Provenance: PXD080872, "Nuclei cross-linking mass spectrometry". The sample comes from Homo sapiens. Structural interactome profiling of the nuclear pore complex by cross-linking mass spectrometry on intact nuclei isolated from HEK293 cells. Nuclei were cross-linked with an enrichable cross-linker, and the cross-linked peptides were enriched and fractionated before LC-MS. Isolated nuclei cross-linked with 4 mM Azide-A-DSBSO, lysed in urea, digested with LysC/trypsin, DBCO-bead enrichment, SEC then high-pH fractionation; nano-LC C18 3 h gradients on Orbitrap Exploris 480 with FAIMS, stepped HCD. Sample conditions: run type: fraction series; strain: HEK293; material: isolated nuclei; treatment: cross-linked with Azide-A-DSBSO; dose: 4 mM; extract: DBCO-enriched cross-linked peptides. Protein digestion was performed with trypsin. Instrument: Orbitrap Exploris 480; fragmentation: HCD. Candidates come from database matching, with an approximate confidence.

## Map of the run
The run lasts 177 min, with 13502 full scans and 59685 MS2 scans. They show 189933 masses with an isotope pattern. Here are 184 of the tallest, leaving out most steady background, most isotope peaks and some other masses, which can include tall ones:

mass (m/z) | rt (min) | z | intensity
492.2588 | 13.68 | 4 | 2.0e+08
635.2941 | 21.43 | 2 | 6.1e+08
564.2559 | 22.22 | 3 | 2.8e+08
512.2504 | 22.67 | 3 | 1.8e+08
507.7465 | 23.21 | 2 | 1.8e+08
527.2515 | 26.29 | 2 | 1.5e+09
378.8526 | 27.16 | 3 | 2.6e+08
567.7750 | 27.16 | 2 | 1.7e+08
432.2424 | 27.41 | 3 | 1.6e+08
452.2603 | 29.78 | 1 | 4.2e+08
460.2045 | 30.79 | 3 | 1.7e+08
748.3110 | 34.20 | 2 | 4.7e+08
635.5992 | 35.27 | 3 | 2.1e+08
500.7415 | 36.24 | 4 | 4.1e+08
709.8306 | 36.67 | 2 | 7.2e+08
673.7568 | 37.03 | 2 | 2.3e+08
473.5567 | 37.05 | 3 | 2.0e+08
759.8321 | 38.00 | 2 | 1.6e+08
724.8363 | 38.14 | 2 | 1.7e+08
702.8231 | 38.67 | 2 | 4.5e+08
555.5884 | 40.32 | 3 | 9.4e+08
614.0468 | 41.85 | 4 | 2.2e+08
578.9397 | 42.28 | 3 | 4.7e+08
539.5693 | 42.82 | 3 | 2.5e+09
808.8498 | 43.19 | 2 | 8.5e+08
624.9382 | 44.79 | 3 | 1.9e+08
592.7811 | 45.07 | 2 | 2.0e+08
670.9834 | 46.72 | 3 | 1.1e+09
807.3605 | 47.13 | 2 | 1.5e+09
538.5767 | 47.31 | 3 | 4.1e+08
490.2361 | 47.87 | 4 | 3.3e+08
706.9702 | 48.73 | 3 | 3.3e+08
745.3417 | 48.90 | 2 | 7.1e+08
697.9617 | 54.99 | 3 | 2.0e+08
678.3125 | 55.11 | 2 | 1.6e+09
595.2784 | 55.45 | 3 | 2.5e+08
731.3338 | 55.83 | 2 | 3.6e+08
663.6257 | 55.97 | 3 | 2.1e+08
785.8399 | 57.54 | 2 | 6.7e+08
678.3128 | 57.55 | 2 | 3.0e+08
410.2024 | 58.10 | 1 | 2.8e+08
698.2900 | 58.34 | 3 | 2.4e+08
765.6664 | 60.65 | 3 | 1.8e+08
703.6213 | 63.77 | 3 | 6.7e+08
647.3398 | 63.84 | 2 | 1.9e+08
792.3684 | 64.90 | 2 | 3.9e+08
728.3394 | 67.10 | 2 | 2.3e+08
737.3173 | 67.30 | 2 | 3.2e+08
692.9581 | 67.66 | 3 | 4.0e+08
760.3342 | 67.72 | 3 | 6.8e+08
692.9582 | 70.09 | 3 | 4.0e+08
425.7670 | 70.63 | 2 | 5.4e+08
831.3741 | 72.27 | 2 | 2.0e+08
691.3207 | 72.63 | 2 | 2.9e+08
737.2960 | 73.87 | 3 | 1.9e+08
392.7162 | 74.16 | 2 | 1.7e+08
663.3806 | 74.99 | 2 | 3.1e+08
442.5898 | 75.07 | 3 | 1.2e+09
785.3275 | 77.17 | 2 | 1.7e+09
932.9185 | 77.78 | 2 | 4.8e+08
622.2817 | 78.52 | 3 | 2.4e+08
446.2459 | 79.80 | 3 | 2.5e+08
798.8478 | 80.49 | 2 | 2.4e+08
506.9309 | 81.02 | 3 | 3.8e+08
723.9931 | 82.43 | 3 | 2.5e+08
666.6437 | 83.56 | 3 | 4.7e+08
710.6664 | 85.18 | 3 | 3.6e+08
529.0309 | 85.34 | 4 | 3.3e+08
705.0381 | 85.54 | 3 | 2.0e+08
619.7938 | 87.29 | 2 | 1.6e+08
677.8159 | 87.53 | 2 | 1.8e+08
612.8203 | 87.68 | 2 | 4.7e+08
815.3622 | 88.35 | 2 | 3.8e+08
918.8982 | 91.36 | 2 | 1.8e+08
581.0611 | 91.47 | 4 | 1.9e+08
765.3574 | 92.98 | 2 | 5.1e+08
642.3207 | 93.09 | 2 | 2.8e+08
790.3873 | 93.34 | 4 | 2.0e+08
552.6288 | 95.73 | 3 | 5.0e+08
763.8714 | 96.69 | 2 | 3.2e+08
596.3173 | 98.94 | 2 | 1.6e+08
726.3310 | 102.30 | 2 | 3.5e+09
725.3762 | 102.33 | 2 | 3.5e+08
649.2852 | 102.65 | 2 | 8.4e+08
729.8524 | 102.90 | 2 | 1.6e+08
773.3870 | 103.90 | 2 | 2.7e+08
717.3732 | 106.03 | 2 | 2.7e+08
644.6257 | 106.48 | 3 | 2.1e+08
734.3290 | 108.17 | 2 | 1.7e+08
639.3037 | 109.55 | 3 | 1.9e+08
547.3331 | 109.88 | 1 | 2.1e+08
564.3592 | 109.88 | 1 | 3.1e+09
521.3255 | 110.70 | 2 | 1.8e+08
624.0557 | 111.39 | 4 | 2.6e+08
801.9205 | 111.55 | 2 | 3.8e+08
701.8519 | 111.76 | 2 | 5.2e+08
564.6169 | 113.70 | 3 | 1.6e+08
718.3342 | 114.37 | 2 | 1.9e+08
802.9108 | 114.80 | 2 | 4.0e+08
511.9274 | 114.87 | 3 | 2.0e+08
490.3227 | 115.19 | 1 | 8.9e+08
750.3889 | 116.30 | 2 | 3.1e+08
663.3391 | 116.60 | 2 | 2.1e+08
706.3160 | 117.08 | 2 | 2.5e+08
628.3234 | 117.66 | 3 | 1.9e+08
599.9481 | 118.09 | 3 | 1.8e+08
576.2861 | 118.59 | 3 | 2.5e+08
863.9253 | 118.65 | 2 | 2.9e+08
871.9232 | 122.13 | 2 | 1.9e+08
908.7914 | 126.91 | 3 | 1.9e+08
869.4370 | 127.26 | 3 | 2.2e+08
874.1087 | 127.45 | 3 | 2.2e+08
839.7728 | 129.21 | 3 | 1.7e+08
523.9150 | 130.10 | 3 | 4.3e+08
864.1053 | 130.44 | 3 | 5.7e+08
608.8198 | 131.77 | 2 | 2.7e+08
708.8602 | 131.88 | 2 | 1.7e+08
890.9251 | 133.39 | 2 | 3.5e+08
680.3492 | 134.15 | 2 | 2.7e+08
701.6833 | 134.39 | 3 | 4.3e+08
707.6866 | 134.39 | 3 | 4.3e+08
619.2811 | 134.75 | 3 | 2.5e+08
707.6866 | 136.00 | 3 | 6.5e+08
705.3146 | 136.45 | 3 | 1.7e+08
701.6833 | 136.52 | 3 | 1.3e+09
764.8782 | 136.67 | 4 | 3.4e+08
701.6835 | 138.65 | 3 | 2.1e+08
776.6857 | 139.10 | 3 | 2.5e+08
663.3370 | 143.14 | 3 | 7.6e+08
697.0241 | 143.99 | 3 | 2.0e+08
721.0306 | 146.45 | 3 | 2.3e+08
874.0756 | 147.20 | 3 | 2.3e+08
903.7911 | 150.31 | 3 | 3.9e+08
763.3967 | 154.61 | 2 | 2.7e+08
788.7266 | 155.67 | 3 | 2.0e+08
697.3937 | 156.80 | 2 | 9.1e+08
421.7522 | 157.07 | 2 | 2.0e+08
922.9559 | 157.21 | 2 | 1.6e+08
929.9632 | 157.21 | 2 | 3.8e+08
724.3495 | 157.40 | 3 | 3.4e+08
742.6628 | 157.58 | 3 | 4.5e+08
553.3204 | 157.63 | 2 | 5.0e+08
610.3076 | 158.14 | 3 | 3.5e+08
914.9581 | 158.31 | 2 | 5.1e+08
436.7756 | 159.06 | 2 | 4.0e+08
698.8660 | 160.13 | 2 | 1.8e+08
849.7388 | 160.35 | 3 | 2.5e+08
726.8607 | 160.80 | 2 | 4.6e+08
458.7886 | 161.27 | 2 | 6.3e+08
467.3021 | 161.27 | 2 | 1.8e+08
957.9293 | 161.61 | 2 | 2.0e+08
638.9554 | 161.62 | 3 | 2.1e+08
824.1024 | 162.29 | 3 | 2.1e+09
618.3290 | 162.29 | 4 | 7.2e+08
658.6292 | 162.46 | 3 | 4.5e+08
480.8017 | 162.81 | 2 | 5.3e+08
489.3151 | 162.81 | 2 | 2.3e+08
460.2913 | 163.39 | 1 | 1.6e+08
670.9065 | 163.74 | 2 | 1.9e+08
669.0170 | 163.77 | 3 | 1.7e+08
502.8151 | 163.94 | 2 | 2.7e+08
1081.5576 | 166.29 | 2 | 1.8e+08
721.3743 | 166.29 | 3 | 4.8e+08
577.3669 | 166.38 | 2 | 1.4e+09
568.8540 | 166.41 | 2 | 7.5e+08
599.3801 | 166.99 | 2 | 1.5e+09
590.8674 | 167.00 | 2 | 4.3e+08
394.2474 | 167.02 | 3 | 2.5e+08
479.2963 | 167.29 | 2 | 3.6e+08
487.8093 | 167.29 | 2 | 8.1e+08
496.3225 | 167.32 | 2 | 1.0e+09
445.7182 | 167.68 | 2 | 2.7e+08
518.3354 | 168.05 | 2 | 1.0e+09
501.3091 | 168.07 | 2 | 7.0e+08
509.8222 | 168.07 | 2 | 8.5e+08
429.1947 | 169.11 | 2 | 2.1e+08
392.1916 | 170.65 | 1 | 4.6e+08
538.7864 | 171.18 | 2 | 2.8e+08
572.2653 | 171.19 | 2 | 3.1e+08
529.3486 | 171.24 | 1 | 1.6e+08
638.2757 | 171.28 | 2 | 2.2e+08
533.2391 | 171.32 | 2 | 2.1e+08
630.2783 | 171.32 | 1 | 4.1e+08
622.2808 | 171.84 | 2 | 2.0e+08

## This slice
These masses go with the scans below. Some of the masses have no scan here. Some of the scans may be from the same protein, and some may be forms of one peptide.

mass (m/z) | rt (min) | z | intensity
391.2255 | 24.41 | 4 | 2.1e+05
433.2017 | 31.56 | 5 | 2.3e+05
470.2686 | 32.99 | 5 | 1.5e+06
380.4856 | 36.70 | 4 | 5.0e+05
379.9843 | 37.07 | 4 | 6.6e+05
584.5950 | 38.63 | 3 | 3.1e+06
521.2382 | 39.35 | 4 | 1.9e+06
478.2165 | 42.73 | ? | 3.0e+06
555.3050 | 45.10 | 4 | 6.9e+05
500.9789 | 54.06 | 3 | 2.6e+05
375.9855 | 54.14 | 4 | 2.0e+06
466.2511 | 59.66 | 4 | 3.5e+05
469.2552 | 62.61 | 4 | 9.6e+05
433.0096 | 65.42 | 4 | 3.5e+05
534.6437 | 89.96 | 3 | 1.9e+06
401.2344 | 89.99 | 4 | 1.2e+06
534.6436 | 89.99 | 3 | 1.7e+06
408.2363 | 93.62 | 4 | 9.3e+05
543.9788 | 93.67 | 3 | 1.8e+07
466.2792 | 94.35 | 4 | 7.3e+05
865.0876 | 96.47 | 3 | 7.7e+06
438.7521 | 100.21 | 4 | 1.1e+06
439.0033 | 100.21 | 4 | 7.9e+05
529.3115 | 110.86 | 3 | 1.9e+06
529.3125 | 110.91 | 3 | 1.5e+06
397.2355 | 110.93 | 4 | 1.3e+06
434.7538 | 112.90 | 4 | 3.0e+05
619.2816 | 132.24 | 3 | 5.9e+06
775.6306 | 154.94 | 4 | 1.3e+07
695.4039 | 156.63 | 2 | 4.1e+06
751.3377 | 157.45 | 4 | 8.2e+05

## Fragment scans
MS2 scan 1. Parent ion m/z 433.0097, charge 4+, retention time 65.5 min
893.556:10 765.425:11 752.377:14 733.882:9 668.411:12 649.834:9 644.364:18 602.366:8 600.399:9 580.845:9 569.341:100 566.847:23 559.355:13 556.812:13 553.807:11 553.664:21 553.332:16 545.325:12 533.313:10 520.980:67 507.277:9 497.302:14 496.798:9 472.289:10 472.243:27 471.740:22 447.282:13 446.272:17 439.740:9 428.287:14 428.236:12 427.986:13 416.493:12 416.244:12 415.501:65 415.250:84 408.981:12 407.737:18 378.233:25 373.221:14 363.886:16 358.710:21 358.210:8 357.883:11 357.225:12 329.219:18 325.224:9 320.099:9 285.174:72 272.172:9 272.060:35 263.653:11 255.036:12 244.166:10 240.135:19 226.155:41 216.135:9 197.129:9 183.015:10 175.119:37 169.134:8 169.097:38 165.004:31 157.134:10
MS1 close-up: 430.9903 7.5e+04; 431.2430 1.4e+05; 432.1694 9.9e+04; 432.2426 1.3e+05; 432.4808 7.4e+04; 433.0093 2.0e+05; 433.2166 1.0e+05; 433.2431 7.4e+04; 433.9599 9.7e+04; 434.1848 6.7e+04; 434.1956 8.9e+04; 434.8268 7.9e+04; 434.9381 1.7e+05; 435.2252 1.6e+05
Candidate: APAASKAPAAPKVPVTPR
Reliability: 99%
Labelled peaks: 569.341 y5, 415.250 y17++++, 285.174 y5++, 520.980 y16+++, 415.501 y17++++ isotope, 226.155 int. PK, 169.097 b2, 175.119 y1, 378.233 y11+++, 566.847 y11++, 553.664 y17+++ isotope, 240.135 b3, 553.332 y17+++, 373.221 y3, 497.302 y15+++, 447.282 y8++, 668.411 y6, 263.653 b6++, 765.425 b9, 472.289 y4, 893.556 y8, 216.135 int. SK, 197.129 int. VP, 325.224 int. PKV, 580.845 b13++, 272.172 y2, 358.210 int. AASK, 169.134 int. VP-CO, 602.366 y12++

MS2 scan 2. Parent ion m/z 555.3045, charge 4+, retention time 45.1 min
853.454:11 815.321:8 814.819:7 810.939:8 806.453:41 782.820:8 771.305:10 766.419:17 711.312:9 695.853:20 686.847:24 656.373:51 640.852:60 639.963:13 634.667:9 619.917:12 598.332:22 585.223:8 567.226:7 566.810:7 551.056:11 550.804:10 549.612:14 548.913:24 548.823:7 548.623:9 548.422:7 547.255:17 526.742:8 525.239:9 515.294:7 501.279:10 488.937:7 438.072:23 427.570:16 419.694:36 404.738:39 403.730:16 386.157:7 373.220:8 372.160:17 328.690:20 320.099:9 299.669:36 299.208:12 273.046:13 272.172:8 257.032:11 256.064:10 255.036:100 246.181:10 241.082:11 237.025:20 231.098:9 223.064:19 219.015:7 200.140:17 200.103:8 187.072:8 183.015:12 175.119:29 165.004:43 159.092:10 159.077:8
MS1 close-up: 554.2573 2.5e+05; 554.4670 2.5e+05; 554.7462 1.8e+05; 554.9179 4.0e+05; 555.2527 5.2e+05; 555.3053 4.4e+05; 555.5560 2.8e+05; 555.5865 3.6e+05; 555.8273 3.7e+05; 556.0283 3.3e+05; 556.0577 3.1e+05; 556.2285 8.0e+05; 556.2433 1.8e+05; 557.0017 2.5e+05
Candidate: AKVPAQANGTPTTKSPAPGAPTR
Reliability: 90%
Labelled peaks: 640.852 y13++, 299.669 y6++, 175.119 y1, 598.332 y6, 200.140 b2, 766.419 y8, 427.570 y13+++, 299.208 b3, 853.454 y9, 551.056 p-H2O++++ isotope, 550.804 p-H2O++++, 501.279 y5, 373.220 y3, 810.939 b17++

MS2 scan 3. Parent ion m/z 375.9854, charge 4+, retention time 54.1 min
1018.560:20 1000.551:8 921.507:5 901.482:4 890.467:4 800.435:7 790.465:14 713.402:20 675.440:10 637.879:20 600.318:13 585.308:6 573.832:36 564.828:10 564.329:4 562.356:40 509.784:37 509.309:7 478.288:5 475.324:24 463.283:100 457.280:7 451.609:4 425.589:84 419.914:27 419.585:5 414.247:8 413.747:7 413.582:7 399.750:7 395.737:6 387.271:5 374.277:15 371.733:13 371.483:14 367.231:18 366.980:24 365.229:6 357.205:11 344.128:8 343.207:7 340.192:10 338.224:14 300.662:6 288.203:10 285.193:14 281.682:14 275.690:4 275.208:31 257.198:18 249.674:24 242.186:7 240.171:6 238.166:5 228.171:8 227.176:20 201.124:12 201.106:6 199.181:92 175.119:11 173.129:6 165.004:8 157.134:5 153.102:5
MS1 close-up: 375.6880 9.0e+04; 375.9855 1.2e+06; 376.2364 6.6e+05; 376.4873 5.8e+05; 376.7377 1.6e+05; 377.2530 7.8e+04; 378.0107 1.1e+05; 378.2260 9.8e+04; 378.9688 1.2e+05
Candidate: IIKKPMDLSTVKK
Reliability: 99%
Labelled peaks: 463.283 y12+++, 199.181 a2, 425.589 y11+++, 562.356 y5, 509.784 y9++, 573.832 y10++, 275.208 y2, 475.324 y4, 227.176 b2, 1018.560 y9, 637.879 y11++, 257.198 y2-H2O, 374.277 y3, 790.465 y7, 338.224 y6++, 371.483 p-H2O++++, 281.682 y5++, 371.733 p-NH3++++, 201.124 int. LS, 564.828 y10-H2O++, 340.192 y9+++, 675.440 y6, 1000.551 y9-H2O, 344.128 int. PMD, 228.171 int. VK, 413.747 b7++, 242.186 b4++, 173.129 int. LS-CO, 395.737 y7++, 238.166 y4++, 921.507 y8, 564.329 b10++

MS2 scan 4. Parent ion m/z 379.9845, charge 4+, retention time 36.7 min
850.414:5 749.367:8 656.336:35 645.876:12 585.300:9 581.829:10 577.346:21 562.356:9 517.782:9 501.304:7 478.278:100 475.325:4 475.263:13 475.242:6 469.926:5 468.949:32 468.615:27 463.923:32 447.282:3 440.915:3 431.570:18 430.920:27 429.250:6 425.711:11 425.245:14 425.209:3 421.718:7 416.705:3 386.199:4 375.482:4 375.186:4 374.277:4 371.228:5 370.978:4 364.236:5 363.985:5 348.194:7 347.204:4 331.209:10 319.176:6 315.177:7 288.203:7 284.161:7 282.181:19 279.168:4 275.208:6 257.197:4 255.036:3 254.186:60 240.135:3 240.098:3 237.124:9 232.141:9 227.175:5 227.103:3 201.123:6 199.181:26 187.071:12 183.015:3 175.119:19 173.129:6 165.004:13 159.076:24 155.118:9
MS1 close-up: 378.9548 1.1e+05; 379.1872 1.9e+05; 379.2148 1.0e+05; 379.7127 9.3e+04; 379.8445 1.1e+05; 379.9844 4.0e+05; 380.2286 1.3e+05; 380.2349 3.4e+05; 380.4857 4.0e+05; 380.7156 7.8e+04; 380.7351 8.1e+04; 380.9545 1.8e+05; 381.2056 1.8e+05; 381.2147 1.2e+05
Relative to scan 3, the neutral mass is about 16.00 Da heavier. Recurring here: that scan's b2, y2, y3, y4 and y5. Moved by the same mass, divided by the ion's charge: that scan's y9++ to 517.782, y10++ to 581.829, y11++ to 645.876, y11+++ to 430.920, y12+++ to 468.615.
Candidate: IIKKPM(+15.99)DLSTVKK
Reliability: 99%
Labelled peaks: 468.949 y12+++ isotope, 468.615 y12+++, 430.920 y11+++, 199.181 a2, 645.876 y11++, 581.829 y10++, 517.782 y9++, 562.356 y5, 275.208 y2, 363.985 p-CH4SO++++, 227.175 b2, 364.236 p-CH4SO++++ isotope, 475.325 y4, 257.197 y2-H2O, 375.482 p-H2O++++, 374.277 y3

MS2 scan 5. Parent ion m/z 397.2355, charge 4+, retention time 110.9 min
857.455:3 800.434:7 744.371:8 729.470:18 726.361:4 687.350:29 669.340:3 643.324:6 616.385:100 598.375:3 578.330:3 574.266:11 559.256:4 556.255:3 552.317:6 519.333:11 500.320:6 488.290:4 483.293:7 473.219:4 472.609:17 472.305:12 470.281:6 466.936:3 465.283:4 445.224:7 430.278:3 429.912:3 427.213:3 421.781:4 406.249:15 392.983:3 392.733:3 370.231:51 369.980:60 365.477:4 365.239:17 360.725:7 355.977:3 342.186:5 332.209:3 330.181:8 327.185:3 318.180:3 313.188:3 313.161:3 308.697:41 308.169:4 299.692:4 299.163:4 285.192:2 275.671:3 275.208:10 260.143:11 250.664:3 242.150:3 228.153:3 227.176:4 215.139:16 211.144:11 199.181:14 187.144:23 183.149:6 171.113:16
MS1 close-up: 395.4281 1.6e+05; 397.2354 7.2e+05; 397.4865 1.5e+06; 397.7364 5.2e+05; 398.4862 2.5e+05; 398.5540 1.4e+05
Candidate: GLKPSC(+57.02)TIIPLMKK
Reliability: 99%
Labelled peaks: 616.385 y5, 308.697 y5++, 187.144 int. TI-CO, 729.470 y6, 365.239 y6++, 472.609 y12+++, 215.139 int. TI, 171.113 b2, 406.249 y3, 199.181 int. II-CO, 472.305 y8++, 211.144 int. IP, 519.333 y4, 260.143 int. MK, 275.208 y2, 744.371 b7, 483.293 b5, 470.281 int. PLMK, 183.149 int. IP-CO, 643.324 b6, 552.317 y9++, 342.186 int. PLM, 227.176 int. II, 726.361 b7-H2O, 421.781 y7++, 465.283 b5-H2O, 473.219 int. KPSC(+57.02), 559.256 int. PSC(+57.02)TI, 392.983 p-H2O++++ isotope, 392.733 p-H2O++++, 857.455 b8, 313.188 int. KPS, 313.161 b6-H2O++, 242.150 b5++, 429.912 y11+++

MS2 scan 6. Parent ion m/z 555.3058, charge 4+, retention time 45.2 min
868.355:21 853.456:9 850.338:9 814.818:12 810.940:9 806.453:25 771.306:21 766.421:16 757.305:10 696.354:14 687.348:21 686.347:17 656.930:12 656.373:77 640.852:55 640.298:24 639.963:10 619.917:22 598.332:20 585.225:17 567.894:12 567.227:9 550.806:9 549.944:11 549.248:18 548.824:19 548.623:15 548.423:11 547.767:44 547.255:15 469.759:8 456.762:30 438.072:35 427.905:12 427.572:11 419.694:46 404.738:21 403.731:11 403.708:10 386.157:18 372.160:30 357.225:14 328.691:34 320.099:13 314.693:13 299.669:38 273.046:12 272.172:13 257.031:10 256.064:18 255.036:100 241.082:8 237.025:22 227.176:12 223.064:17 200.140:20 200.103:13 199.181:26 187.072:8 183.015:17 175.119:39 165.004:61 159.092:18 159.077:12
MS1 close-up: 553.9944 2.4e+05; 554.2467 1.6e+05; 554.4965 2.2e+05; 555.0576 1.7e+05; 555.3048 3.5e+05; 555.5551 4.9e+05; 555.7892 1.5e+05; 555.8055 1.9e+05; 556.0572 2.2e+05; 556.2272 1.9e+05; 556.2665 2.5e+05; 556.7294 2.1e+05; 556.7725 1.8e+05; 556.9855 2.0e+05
Same precursor as scan 2 and at about the same time. Recurring here: that scan's b17++, y1, y6, y6++, y8, y9, y13++ and y13+++.
Candidate: AKVPAQANGTPTTKSPAPGAPTR
Reliability: 90%
Labelled peaks: 640.852 y13++, 175.119 y1, 299.669 y6++, 598.332 y6, 200.140 b2, 766.421 y8, 427.905 y13+++ isotope, 427.572 y13+++, 853.456 y9, 810.940 b17++, 550.806 p-H2O++++, 469.759 b10++

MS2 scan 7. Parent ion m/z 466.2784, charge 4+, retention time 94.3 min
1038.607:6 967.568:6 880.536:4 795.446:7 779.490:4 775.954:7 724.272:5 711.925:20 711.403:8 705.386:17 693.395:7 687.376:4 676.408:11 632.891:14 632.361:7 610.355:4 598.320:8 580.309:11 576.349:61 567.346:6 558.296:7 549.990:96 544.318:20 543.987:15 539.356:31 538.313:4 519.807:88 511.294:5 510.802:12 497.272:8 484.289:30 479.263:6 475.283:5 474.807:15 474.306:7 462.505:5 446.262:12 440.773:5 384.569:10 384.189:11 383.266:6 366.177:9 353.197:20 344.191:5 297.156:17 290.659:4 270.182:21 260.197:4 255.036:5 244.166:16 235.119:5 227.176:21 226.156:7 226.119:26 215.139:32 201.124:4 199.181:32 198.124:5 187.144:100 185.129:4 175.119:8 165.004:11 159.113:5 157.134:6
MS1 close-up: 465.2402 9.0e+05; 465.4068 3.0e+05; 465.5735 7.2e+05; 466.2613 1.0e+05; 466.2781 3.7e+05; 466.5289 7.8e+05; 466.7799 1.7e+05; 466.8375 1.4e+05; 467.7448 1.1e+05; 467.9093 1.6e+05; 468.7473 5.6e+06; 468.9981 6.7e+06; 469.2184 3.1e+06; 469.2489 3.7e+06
Candidate: TLPQASLLASTGPRPKPK
Reliability: 99%
Labelled peaks: 187.144 a2, 549.990 y16+++, 519.807 y10++, 576.349 y11++, 199.181 int. LL-CO, 215.139 b2, 484.289 y9++, 226.119 int. PQ, 227.176 int. LL, 711.925 y14++, 297.156 int. PQA, 244.166 y2, 632.891 y12++, 510.802 y10-H2O++, 580.309 b6-H2O, 676.408 y13++, 384.189 int. PQAS, 384.569 y11+++, 711.403 b7, 598.320 b6, 497.272 int. PQASL, 693.395 b7-H2O, 775.954 y15++, 226.156 y2-H2O, 967.568 y9, 567.346 y11-H2O++, 157.134 int. LA-CO, 1038.607 y10, 475.283 y9-H2O++, 198.124 int. PQ-CO, 440.773 y8++, 880.536 y8, 185.129 int. LA, 610.355 int. PQASLL, 201.124 int. SL, 779.490 y7

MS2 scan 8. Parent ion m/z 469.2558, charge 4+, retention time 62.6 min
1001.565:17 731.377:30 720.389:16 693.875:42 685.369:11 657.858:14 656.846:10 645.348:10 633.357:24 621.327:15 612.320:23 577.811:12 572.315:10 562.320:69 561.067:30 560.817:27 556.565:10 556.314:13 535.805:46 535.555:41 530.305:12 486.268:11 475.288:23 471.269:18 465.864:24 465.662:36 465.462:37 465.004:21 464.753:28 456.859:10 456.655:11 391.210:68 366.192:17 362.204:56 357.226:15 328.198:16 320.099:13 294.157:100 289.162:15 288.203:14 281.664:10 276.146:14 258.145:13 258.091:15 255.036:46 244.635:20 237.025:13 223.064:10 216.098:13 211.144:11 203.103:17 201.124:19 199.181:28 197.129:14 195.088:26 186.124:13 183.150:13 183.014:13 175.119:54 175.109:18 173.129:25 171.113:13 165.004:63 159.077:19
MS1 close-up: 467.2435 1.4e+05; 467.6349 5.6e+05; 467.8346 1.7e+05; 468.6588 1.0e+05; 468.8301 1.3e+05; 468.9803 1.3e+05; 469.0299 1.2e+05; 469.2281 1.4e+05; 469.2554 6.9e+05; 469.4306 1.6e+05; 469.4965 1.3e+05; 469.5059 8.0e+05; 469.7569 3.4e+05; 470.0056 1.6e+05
Candidate: HGVPPPC(+57.02)KPLASASISQK
Reliability: 99%
Labelled peaks: 294.157 b3, 562.320 y5, 391.210 b4, 362.204 y3, 693.875 y13++, 464.753 p-H2O++++, 195.088 b2, 173.129 int. SI-CO, 633.357 y6, 475.288 y4, 612.320 b12-H2O++, 465.004 p-H2O++++ isotope, 244.635 b5++, 201.124 int. SI, 159.077 int. AS, 1001.565 y10, 720.389 y7, 621.327 b12++, 258.091 int. PC(+57.02), 197.129 int. VP, 276.146 b3-H2O, 183.150 int. PL-CO, 258.145 y2-NH3, 216.098 int. SQ, 577.811 b11++, 685.369 y13-NH3++, 211.144 int. PL, 656.846 b13++, 281.664 y5++, 645.348 y12++

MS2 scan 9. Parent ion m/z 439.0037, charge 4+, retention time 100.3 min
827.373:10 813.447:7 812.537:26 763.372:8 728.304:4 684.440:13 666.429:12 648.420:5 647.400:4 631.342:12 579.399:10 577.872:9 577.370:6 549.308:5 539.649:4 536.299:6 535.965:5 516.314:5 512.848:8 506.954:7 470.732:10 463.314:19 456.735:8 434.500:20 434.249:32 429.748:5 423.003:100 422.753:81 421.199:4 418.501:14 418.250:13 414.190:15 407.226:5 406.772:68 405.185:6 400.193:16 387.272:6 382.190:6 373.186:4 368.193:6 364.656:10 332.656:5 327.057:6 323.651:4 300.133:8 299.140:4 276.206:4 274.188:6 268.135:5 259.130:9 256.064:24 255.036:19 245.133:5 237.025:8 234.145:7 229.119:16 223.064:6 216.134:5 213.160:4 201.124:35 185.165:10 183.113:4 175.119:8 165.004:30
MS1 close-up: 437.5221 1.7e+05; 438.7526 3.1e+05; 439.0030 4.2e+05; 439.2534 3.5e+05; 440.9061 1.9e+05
Candidate: HKM(+15.99)GEEVIPLRVLSK with an M+1 precursor
Reliability: 85%
Labelled peaks: 423.003 p-CH4SO++++ isotope, 422.753 p-CH4SO++++, 406.772 y7++, 434.249 p-H2O++++, 812.537 y7, 434.500 p-NH3++++, 463.314 y8++, 414.190 b7++, 666.429 int. PLRVLS, 579.399 int. PLRVL, 827.373 b7, 364.656 b6++, 470.732 b8++, 577.872 y10++ isotope, 763.372 b7-CH4SO, 300.133 b5++, 512.848 y9++, 234.145 y2, 506.954 b13+++, 536.299 b14+++ isotope, 405.185 b7-H2O++, 577.370 y10++, 535.965 b14+++, 216.134 y2-H2O, 728.304 b6

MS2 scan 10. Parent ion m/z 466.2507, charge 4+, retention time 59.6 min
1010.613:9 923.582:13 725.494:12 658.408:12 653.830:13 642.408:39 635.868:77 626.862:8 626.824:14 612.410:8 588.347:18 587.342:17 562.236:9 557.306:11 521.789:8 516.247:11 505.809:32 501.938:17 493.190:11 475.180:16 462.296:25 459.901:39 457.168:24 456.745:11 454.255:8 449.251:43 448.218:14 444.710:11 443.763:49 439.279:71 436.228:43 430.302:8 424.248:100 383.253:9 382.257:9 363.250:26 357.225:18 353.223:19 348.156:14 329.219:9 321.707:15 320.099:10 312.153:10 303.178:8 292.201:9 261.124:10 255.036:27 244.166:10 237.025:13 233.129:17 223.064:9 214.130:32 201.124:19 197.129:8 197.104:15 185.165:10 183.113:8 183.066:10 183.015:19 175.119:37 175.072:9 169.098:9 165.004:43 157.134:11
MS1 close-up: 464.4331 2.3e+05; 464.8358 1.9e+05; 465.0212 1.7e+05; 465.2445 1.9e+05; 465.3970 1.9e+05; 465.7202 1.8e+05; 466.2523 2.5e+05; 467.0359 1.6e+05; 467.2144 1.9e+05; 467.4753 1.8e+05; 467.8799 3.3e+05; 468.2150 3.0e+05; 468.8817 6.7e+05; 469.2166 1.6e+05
Candidate: SSSSSGVPYSPAIPNKRK
Reliability: 90%
Labelled peaks: 424.248 y11+++, 635.868 y11++, 642.408 y5, 505.809 y9++, 462.296 y8++, 587.342 y10++, 475.180 b6-H2O, 321.707 y5++, 348.156 int. PYS, 923.582 y8, 493.190 b6, 516.247 int. PYSPA, 175.072 b2, 1010.613 y9, 626.862 y11-H2O++

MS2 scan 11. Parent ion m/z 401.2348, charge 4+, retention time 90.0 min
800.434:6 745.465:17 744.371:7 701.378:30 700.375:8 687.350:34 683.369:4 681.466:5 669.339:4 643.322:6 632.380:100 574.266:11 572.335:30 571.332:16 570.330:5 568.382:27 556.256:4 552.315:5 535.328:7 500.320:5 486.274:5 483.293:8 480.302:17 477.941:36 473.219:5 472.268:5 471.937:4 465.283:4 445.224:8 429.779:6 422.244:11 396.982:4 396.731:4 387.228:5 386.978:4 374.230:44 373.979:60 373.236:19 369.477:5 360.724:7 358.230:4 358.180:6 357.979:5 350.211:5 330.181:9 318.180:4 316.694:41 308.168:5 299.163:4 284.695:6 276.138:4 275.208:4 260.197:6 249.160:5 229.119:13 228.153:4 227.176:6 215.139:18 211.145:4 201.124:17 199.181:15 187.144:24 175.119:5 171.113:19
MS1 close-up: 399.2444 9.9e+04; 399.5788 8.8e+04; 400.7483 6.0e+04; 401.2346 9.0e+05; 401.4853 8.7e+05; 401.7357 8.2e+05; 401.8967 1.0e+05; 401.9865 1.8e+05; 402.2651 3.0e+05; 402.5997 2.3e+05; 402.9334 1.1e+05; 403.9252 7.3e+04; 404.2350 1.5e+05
Against scan 5, this peptide measures about 16.00 Da heavier. Shared peaks include that scan's b2, b5, b6, b7 and y2. Shifted by that mass, divided by the ion's charge: that scan's y3 to 422.244, y4 to 535.328, y5 to 632.380, y5++ to 316.694, y6 to 745.465.
Candidate: GLKPSC(+57.02)TIIPLM(+15.99)KK
Reliability: 99%
Labelled peaks: 632.380 y5, 316.694 y5++, 477.941 y12+++, 568.382 y5-CH4SO, 373.236 y6++, 171.113 b2, 480.302 y8++, 745.465 y6, 422.244 y3, 483.293 b5, 535.328 y4, 744.371 b7, 429.779 y7++, 358.180 int. PLM(+15.99), 643.322 b6, 284.695 y5-CH4SO++, 249.160 y6+++, 681.466 y6-CH4SO, 486.274 int. PLM(+15.99)K, 387.228 y13++++ isotope, 473.219 int. KPSC(+57.02), 275.208 y2, 396.982 p-H2O++++ isotope, 465.283 b5-H2O, 386.978 y13++++, 396.731 p-H2O++++

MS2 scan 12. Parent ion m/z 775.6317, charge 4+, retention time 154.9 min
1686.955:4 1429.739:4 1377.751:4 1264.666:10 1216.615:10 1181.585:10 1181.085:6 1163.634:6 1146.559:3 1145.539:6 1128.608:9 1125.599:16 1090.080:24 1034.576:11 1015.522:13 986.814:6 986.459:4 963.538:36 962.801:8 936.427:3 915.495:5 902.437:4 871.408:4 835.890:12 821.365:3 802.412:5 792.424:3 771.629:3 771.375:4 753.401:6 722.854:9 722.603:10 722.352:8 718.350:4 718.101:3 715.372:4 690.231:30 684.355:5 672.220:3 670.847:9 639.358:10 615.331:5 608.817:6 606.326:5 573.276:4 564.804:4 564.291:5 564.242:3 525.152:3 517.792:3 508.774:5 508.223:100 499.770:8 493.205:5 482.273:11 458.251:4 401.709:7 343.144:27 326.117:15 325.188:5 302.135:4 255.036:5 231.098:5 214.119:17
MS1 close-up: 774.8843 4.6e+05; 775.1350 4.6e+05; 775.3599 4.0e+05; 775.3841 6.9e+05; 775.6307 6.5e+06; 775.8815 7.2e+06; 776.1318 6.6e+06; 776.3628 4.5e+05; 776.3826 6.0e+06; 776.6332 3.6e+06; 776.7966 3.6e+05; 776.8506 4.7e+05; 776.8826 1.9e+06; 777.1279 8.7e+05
Candidate: unassigned

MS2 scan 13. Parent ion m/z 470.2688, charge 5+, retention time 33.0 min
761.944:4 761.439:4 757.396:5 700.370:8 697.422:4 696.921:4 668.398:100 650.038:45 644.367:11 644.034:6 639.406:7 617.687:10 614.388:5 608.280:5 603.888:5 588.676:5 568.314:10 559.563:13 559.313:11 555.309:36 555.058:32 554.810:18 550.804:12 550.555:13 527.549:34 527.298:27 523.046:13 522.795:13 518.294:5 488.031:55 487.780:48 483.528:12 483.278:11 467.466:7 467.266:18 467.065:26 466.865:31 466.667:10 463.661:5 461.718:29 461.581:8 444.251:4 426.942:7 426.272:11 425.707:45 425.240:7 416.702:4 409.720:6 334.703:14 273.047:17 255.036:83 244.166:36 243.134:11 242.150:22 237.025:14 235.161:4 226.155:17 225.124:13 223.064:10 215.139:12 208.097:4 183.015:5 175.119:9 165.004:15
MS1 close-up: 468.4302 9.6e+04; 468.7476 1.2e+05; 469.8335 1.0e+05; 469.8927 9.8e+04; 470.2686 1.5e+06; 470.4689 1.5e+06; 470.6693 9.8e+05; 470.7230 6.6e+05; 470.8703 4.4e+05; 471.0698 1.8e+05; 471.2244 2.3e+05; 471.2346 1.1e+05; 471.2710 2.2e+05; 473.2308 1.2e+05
Candidate: LQGTPSNKEDAAARKPLTPKPK
Reliability: 90%
Labelled peaks: 650.038 y18+++, 244.166 y2, 466.865 p-NH3^5, 467.065 p-NH3^5 isotope, 242.150 b2, 467.266 p-NH3^5 2nd isotope, 226.155 y2-H2O, 225.124 b2-NH3, 617.687 y17+++, 466.667 p-H2O^5, 467.466 p-NH3^5 3rd isotope, 639.406 y12++, 603.888 y11++, 588.676 y16+++, 697.422 y13++ isotope, 761.944 y14++ isotope, 696.921 y13++, 235.161 y4++, 761.439 y14++

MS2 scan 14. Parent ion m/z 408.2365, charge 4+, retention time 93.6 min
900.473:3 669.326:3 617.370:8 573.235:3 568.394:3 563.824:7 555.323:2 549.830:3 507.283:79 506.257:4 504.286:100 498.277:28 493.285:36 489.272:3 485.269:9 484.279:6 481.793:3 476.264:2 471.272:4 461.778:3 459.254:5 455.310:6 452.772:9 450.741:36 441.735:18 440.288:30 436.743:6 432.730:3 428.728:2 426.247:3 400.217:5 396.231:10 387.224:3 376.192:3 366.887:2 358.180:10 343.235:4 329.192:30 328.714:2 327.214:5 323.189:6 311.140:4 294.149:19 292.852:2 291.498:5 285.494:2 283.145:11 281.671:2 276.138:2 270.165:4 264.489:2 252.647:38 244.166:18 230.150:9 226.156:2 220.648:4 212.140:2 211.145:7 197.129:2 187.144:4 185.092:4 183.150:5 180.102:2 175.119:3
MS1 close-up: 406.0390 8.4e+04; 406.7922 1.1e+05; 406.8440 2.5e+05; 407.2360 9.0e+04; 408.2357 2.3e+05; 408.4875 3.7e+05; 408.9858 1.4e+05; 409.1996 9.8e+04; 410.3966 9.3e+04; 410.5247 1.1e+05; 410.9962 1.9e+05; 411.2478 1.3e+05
Candidate: RGLKPSC(+57.02)TIIPLM(+15.99)K
Reliability: 99%
Labelled peaks: 504.286 y4, 507.283 b9++, 252.647 y4++, 450.741 b8++, 440.288 y4-CH4SO, 498.277 b9-H2O++, 294.149 y2, 441.735 b8-H2O++, 358.180 int. PLM(+15.99), 230.150 y2-CH4SO, 617.370 y5, 211.145 int. IP, 563.824 b10++, 455.310 b4, 183.150 int. IP-CO, 327.214 b3, 400.217 b7++, 220.648 y4-CH4SO++, 343.235 y3-CH4SO, 185.092 int. PS, 900.473 b8, 226.156 int. KP, 276.138 y2-H2O

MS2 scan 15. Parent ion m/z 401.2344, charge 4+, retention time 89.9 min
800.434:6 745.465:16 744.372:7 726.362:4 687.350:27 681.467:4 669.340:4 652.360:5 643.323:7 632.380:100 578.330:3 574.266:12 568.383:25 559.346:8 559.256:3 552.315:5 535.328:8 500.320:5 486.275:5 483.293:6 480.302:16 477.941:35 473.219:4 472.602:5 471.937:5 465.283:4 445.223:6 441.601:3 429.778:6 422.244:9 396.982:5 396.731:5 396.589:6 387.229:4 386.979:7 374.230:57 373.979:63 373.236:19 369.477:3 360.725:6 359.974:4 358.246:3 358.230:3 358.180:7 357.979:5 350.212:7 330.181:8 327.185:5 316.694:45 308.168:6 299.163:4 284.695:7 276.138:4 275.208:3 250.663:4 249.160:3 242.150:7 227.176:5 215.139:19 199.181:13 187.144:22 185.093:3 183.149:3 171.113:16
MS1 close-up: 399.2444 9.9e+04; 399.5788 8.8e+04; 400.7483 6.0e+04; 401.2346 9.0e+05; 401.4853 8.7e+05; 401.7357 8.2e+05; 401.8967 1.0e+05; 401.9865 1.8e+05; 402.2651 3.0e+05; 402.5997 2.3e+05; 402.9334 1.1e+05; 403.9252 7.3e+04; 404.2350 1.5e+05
The same precursor as scan 11 and at about the same time. Recurring here: scan 11's y5++, y6, y6++, y6+++, y7++, y8++, y12+++ and y13++++.
Candidate: GLKPSC(+57.02)TIIPLM(+15.99)KK
Reliability: 99%
Labelled peaks: 632.380 y5, 316.694 y5++, 477.941 y12+++, 568.383 y5-CH4SO, 187.144 int. TI-CO, 215.139 int. TI, 373.236 y6++, 480.302 y8++, 171.113 b2, 745.465 y6, 199.181 int. II-CO, 422.244 y3, 535.328 y4, 242.150 b5++, 744.372 b7, 284.695 y5-CH4SO++, 643.323 b6, 386.979 y13++++, 358.180 int. PLM(+15.99), 483.293 b5, 429.778 y7++, 396.982 p-NH3++++, 652.360 y11++, 486.275 int. PLM(+15.99)K, 396.731 p-H2O++++, 227.176 int. II, 276.138 int. M(+15.99)K, 387.229 y13++++ isotope, 473.219 int. KPSC(+57.02), 681.467 y6-CH4SO, 465.283 b5-H2O, 726.362 b7-H2O, 275.208 y2, 559.256 int. PSC(+57.02)TI, 185.093 int. PS, 358.246 y3-CH4SO, 249.160 y6+++

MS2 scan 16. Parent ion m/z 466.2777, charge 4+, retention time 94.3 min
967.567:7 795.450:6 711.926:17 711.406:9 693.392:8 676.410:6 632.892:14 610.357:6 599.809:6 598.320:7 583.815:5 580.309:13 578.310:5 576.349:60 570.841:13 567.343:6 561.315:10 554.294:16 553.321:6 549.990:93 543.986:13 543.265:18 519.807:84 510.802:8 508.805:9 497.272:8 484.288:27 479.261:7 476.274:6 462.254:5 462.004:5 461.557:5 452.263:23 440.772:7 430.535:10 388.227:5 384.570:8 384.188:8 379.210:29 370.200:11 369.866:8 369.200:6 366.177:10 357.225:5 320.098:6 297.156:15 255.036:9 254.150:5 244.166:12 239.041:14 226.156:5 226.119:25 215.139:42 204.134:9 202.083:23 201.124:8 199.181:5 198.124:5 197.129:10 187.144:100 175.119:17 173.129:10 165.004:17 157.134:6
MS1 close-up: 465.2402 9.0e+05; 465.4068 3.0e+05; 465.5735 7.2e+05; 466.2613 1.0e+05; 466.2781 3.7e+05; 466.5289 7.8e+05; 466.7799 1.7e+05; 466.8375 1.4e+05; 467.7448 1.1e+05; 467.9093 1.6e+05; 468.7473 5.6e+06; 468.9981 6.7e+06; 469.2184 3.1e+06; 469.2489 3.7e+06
The same precursor as scan 7 and at about the same time. Recurring here: that scan's y9++, y10++, y11++, y11+++, y12++, y13++, y14++ and y16+++.
Candidate: TLPQASLLASTGPRPKPK
Reliability: 99%
Labelled peaks: 187.144 a2, 549.990 y16+++, 519.807 y10++, 576.349 y11++, 215.139 b2, 484.288 y9++, 226.119 int. PQ, 711.926 y14++, 297.156 int. PQA, 632.892 y12++, 580.309 b6-H2O, 244.166 y2, 197.129 b2-H2O, 173.129 int. SL-CO, 711.406 b7, 510.802 y10-H2O++, 384.570 y11+++, 384.188 int. PQAS, 693.392 b7-H2O, 497.272 int. PQASL, 201.124 int. SL, 967.567 y9, 598.320 b6, 440.772 y8++, 676.410 y13++, 567.343 y11-H2O++, 610.357 int. PQASLL, 226.156 y2-H2O, 198.124 int. PQ-CO

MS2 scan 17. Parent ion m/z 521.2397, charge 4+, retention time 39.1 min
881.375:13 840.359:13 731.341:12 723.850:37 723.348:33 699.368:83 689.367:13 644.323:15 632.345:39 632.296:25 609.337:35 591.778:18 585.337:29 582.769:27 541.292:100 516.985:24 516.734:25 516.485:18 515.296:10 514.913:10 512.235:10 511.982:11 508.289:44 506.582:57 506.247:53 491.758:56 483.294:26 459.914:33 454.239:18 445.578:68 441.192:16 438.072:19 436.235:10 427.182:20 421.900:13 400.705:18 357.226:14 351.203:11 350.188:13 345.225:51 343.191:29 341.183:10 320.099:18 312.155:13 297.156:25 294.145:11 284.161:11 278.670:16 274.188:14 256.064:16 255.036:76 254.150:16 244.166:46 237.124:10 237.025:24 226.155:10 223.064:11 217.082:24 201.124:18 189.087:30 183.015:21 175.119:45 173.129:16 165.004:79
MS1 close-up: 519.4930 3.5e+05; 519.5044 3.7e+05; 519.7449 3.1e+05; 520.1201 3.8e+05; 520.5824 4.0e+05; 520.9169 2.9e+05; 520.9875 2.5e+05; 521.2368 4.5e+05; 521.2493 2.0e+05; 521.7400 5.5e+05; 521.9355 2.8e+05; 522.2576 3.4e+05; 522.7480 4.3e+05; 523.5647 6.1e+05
Candidate: not identified

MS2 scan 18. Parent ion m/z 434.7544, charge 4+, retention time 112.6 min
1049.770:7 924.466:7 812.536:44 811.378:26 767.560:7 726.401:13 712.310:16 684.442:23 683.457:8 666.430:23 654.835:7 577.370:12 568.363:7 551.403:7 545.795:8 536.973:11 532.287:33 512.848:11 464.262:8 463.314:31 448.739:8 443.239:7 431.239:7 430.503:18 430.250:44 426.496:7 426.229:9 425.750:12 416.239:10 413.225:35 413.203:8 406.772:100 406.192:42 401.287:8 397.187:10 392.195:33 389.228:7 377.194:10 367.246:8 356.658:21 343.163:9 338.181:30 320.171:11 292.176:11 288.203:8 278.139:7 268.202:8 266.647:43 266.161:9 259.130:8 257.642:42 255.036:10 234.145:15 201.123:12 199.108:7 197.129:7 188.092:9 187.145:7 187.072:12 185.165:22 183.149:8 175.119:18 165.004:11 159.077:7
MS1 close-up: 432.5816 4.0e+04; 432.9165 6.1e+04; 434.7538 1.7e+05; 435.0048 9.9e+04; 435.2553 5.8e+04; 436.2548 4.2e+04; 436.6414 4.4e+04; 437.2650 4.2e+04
Candidate: HKMGEEVIPLRVLSK
Reliability: 99%
Labelled peaks: 406.772 y7++, 430.250 p-H2O++++, 812.536 y7, 406.192 b7++, 463.314 y8++, 811.378 b7, 666.430 int. PLRVLS, 356.658 b6++, 430.503 p-H2O++++ isotope, 712.310 b6, 234.145 y2, 577.370 y10++, 201.123 int. LS, 187.072 int. GE, 512.848 y9++, 397.187 b7-H2O++, 266.161 b2, 367.246 int. PLR, 568.363 y10-H2O++, 924.466 b8, 159.077 int. GE-CO, 199.108 b3++

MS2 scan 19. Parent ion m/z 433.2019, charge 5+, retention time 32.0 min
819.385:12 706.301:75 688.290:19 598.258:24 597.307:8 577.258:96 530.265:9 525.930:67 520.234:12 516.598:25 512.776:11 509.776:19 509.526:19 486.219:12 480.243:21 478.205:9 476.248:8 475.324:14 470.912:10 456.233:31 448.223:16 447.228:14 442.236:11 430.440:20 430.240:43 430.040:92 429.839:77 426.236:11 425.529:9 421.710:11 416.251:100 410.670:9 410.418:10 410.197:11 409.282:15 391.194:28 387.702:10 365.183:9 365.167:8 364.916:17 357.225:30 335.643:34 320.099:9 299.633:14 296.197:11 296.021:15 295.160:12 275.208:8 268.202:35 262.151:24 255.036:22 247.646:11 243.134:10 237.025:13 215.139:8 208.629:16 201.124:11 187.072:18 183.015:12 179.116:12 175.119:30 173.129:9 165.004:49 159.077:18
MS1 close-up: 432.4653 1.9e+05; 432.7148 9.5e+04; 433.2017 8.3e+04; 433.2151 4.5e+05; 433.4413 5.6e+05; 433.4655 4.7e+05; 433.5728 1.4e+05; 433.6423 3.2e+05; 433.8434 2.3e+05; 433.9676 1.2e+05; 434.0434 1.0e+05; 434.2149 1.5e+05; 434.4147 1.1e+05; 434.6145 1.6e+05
Candidate: ELPTSQKGDDGPDIADEESR with an M+3 precursor
Reliability: 85%
Labelled peaks: 706.301 y6, 175.119 y1, 391.194 y3, 262.151 y2, 688.290 y13++, 520.234 y4, 819.385 y7, 410.197 y7++, 243.134 b2, 215.139 a2

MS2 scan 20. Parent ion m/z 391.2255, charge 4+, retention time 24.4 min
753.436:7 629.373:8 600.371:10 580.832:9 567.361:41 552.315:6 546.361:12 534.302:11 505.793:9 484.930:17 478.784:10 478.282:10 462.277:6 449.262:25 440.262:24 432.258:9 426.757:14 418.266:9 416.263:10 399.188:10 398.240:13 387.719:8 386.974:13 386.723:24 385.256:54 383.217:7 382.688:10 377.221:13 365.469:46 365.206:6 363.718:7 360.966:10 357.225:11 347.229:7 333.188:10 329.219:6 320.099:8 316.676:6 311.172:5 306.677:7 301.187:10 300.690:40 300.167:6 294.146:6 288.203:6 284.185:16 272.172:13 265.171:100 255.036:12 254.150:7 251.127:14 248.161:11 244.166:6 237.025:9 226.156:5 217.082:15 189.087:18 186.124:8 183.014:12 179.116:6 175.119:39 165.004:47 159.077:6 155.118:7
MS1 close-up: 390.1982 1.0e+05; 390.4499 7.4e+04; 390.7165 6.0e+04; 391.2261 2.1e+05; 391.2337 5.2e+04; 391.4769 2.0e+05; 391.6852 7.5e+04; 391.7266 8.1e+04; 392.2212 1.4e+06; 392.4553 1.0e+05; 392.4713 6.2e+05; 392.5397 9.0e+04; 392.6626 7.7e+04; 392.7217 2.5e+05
Candidate: KTAPPGSAVGKQPAPR
Reliability: 99%
Labelled peaks: 175.119 y1, 386.723 p-H2O++++, 440.262 y4, 426.757 y8++, 398.240 b4, 272.172 y2, 386.974 p-NH3++++, 377.221 y7++, 534.302 y11++, 301.187 b3, 505.793 y10++, 753.436 y7, 462.277 y9++, 552.315 b6, 311.172 b7-H2O++

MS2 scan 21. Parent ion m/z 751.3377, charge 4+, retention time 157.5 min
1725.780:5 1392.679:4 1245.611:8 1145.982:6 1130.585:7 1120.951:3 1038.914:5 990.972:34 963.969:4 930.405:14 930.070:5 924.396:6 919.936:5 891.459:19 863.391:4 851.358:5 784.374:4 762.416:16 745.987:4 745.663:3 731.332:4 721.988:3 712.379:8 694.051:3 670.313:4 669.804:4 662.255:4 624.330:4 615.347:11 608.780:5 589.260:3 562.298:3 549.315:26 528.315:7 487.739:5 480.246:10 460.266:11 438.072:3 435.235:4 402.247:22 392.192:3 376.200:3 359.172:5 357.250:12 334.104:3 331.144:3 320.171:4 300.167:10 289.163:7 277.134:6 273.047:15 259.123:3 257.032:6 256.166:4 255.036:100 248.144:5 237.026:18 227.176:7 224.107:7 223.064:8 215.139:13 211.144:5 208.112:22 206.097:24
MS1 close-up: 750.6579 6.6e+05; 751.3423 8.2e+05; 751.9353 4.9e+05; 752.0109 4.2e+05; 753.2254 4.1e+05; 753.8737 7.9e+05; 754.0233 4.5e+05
Candidate: ITPFNLQEEM(+15.99)EEGHFDADGNYFLNR
Reliability: 60%
Labelled peaks: 549.315 y4, 402.247 y3, 930.405 y23+++ isotope, 215.139 b2, 712.379 y5, 289.163 y2, 1145.982 b20++, 930.070 y23+++

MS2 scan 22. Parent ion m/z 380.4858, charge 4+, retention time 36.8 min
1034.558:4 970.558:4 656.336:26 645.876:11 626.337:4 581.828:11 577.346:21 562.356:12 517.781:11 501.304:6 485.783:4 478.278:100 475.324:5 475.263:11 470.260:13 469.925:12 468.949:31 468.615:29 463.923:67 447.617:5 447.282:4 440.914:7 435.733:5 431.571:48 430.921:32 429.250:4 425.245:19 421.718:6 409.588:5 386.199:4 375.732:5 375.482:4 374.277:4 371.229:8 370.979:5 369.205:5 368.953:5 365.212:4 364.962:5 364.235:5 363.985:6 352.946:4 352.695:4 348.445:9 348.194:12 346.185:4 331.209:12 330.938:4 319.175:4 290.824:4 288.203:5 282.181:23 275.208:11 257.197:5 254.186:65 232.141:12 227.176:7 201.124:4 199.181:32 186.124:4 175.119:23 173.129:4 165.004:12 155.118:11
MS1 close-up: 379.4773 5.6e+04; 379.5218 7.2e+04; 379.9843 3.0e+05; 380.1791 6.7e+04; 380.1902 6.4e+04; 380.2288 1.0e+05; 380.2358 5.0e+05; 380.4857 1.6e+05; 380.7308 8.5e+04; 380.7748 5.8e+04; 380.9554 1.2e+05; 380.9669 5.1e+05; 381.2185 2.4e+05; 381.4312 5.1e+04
Candidate: IIKKPM(+15.99)DLSTVKK with an M+2 precursor
Reliability: 99%
Labelled peaks: 430.921 y11+++, 199.181 a2, 468.949 y12+++ isotope, 468.615 y12+++, 562.356 y5, 581.828 y10++, 275.208 y2, 517.781 y9++, 645.876 y11++, 227.176 b2, 363.985 p-CH4SO++++, 364.235 p-CH4SO++++ isotope, 375.732 p-H2O++++ isotope, 257.197 y2-H2O, 475.324 y4, 375.482 p-H2O++++, 1034.558 y9, 374.277 y3, 485.783 y9-CH4SO++, 970.558 y9-CH4SO

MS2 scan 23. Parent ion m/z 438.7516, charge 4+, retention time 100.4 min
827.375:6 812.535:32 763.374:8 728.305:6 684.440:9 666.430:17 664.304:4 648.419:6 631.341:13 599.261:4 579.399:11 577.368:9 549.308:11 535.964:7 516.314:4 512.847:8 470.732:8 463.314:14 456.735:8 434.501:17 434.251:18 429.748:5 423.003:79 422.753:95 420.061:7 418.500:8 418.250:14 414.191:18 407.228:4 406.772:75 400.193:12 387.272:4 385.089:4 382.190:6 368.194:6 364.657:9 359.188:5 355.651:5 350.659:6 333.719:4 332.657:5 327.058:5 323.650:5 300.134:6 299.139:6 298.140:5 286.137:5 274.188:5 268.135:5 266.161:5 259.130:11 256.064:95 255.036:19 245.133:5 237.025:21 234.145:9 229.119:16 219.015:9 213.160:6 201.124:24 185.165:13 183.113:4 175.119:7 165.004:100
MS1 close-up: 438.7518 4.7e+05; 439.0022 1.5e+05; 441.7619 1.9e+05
Against scan 18, the neutral mass is about 15.99 Da heavier. The peaks in common include that scan's b2, y2, y7, y7++, y8++, y9++ and y10++. Moved by the same mass, divided by the ion's charge: that scan's b6 to 728.305, b6++ to 364.657, b7 to 827.375, b7++ to 414.191.
Candidate: HKM(+15.99)GEEVIPLRVLSK
Reliability: 99%
Labelled peaks: 422.753 p-CH4SO++++, 423.003 p-CH4SO++++ isotope, 406.772 y7++, 812.535 y7, 414.191 b7++, 434.251 p-H2O++++, 666.430 int. PLRVLS, 434.501 p-H2O++++ isotope, 463.314 y8++, 579.399 int. PLRVL, 234.145 y2, 364.657 b6++, 577.368 y10++, 763.374 b7-CH4SO, 512.847 y9++, 470.732 b8++, 535.964 b14+++, 827.375 b7, 300.134 b5++, 728.305 b6, 266.161 b2, 355.651 b6-H2O++, 599.261 b5, 664.304 b6-CH4SO

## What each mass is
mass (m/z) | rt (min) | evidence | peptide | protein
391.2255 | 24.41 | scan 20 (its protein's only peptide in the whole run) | KTAPPGSAVGKQPAPR | DIDO1 (rests on one peptide)
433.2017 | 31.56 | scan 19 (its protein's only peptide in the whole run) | ELPTSQKGDDGPDIADEESR with an M+3 precursor | KMT2D (rests on one peptide)
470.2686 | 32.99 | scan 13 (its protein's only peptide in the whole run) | LQGTPSNKEDAAARKPLTPKPK | KMT2D (rests on one peptide)
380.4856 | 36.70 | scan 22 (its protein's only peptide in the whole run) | IIKKPM(+15.99)DLSTVKK with an M+2 precursor | TRIM33 (rests on one peptide)
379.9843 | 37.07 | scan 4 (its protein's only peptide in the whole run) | IIKKPM(+15.99)DLSTVKK | TRIM33 (rests on one peptide)
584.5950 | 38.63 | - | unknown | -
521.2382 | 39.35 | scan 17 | unknown | -
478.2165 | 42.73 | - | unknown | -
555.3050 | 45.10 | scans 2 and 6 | AKVPAQANGTPTTKSPAPGAPTR | MYBBP1A
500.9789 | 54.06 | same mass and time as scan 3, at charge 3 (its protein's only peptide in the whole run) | IIKKPMDLSTVKK | TRIM33 (rests on one peptide)
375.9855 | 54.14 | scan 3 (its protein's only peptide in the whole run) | IIKKPMDLSTVKK | TRIM33 (rests on one peptide)
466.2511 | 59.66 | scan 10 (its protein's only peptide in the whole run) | SSSSSGVPYSPAIPNKRK | EXOC7 (rests on one peptide)
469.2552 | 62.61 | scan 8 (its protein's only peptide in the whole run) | HGVPPPC(+57.02)KPLASASISQK | PTPN23 (rests on one peptide)
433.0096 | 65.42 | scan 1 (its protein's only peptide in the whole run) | APAASKAPAAPKVPVTPR | NYNRIN (rests on one peptide)
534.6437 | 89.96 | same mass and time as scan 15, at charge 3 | GLKPSC(+57.02)TIIPLM(+15.99)KK | FASN
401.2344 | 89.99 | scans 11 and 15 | GLKPSC(+57.02)TIIPLM(+15.99)KK | FASN
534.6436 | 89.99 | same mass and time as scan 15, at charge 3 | GLKPSC(+57.02)TIIPLM(+15.99)KK | FASN
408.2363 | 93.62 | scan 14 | RGLKPSC(+57.02)TIIPLM(+15.99)K | FASN
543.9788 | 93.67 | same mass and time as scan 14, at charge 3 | RGLKPSC(+57.02)TIIPLM(+15.99)K | FASN
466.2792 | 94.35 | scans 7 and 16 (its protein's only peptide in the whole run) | TLPQASLLASTGPRPKPK | SNAPC4 (rests on one peptide)
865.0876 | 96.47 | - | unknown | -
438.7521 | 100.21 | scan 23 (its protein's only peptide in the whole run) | HKM(+15.99)GEEVIPLRVLSK | LARP7 (rests on one peptide)
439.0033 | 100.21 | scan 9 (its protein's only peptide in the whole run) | HKM(+15.99)GEEVIPLRVLSK with an M+1 precursor | LARP7 (rests on one peptide)
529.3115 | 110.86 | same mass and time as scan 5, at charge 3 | GLKPSC(+57.02)TIIPLMKK | FASN
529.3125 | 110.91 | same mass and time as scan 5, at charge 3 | GLKPSC(+57.02)TIIPLMKK | FASN
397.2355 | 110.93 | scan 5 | GLKPSC(+57.02)TIIPLMKK | FASN
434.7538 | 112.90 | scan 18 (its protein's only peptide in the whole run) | HKMGEEVIPLRVLSK | LARP7 (rests on one peptide)
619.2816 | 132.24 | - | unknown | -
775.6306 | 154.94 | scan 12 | unknown | -
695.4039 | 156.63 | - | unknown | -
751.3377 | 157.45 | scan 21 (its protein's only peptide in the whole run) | ITPFNLQEEM(+15.99)EEGHFDADGNYFLNR (uncertain) | CD2BP2, if the peptide is right (rests on one peptide)

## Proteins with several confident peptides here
- Scans 5, 11, 14 and 15: 2 peptides of Fatty acid synthase (FASN, P49327). These scans cover residues 773-787 of its 2511 residues.
- Scans 13 and 19: 2 peptides of Histone-lysine N-methyltransferase 2D (KMT2D, O14686). These scans cover residues 1816-1835 and 4502-4523 of its 5537 residues.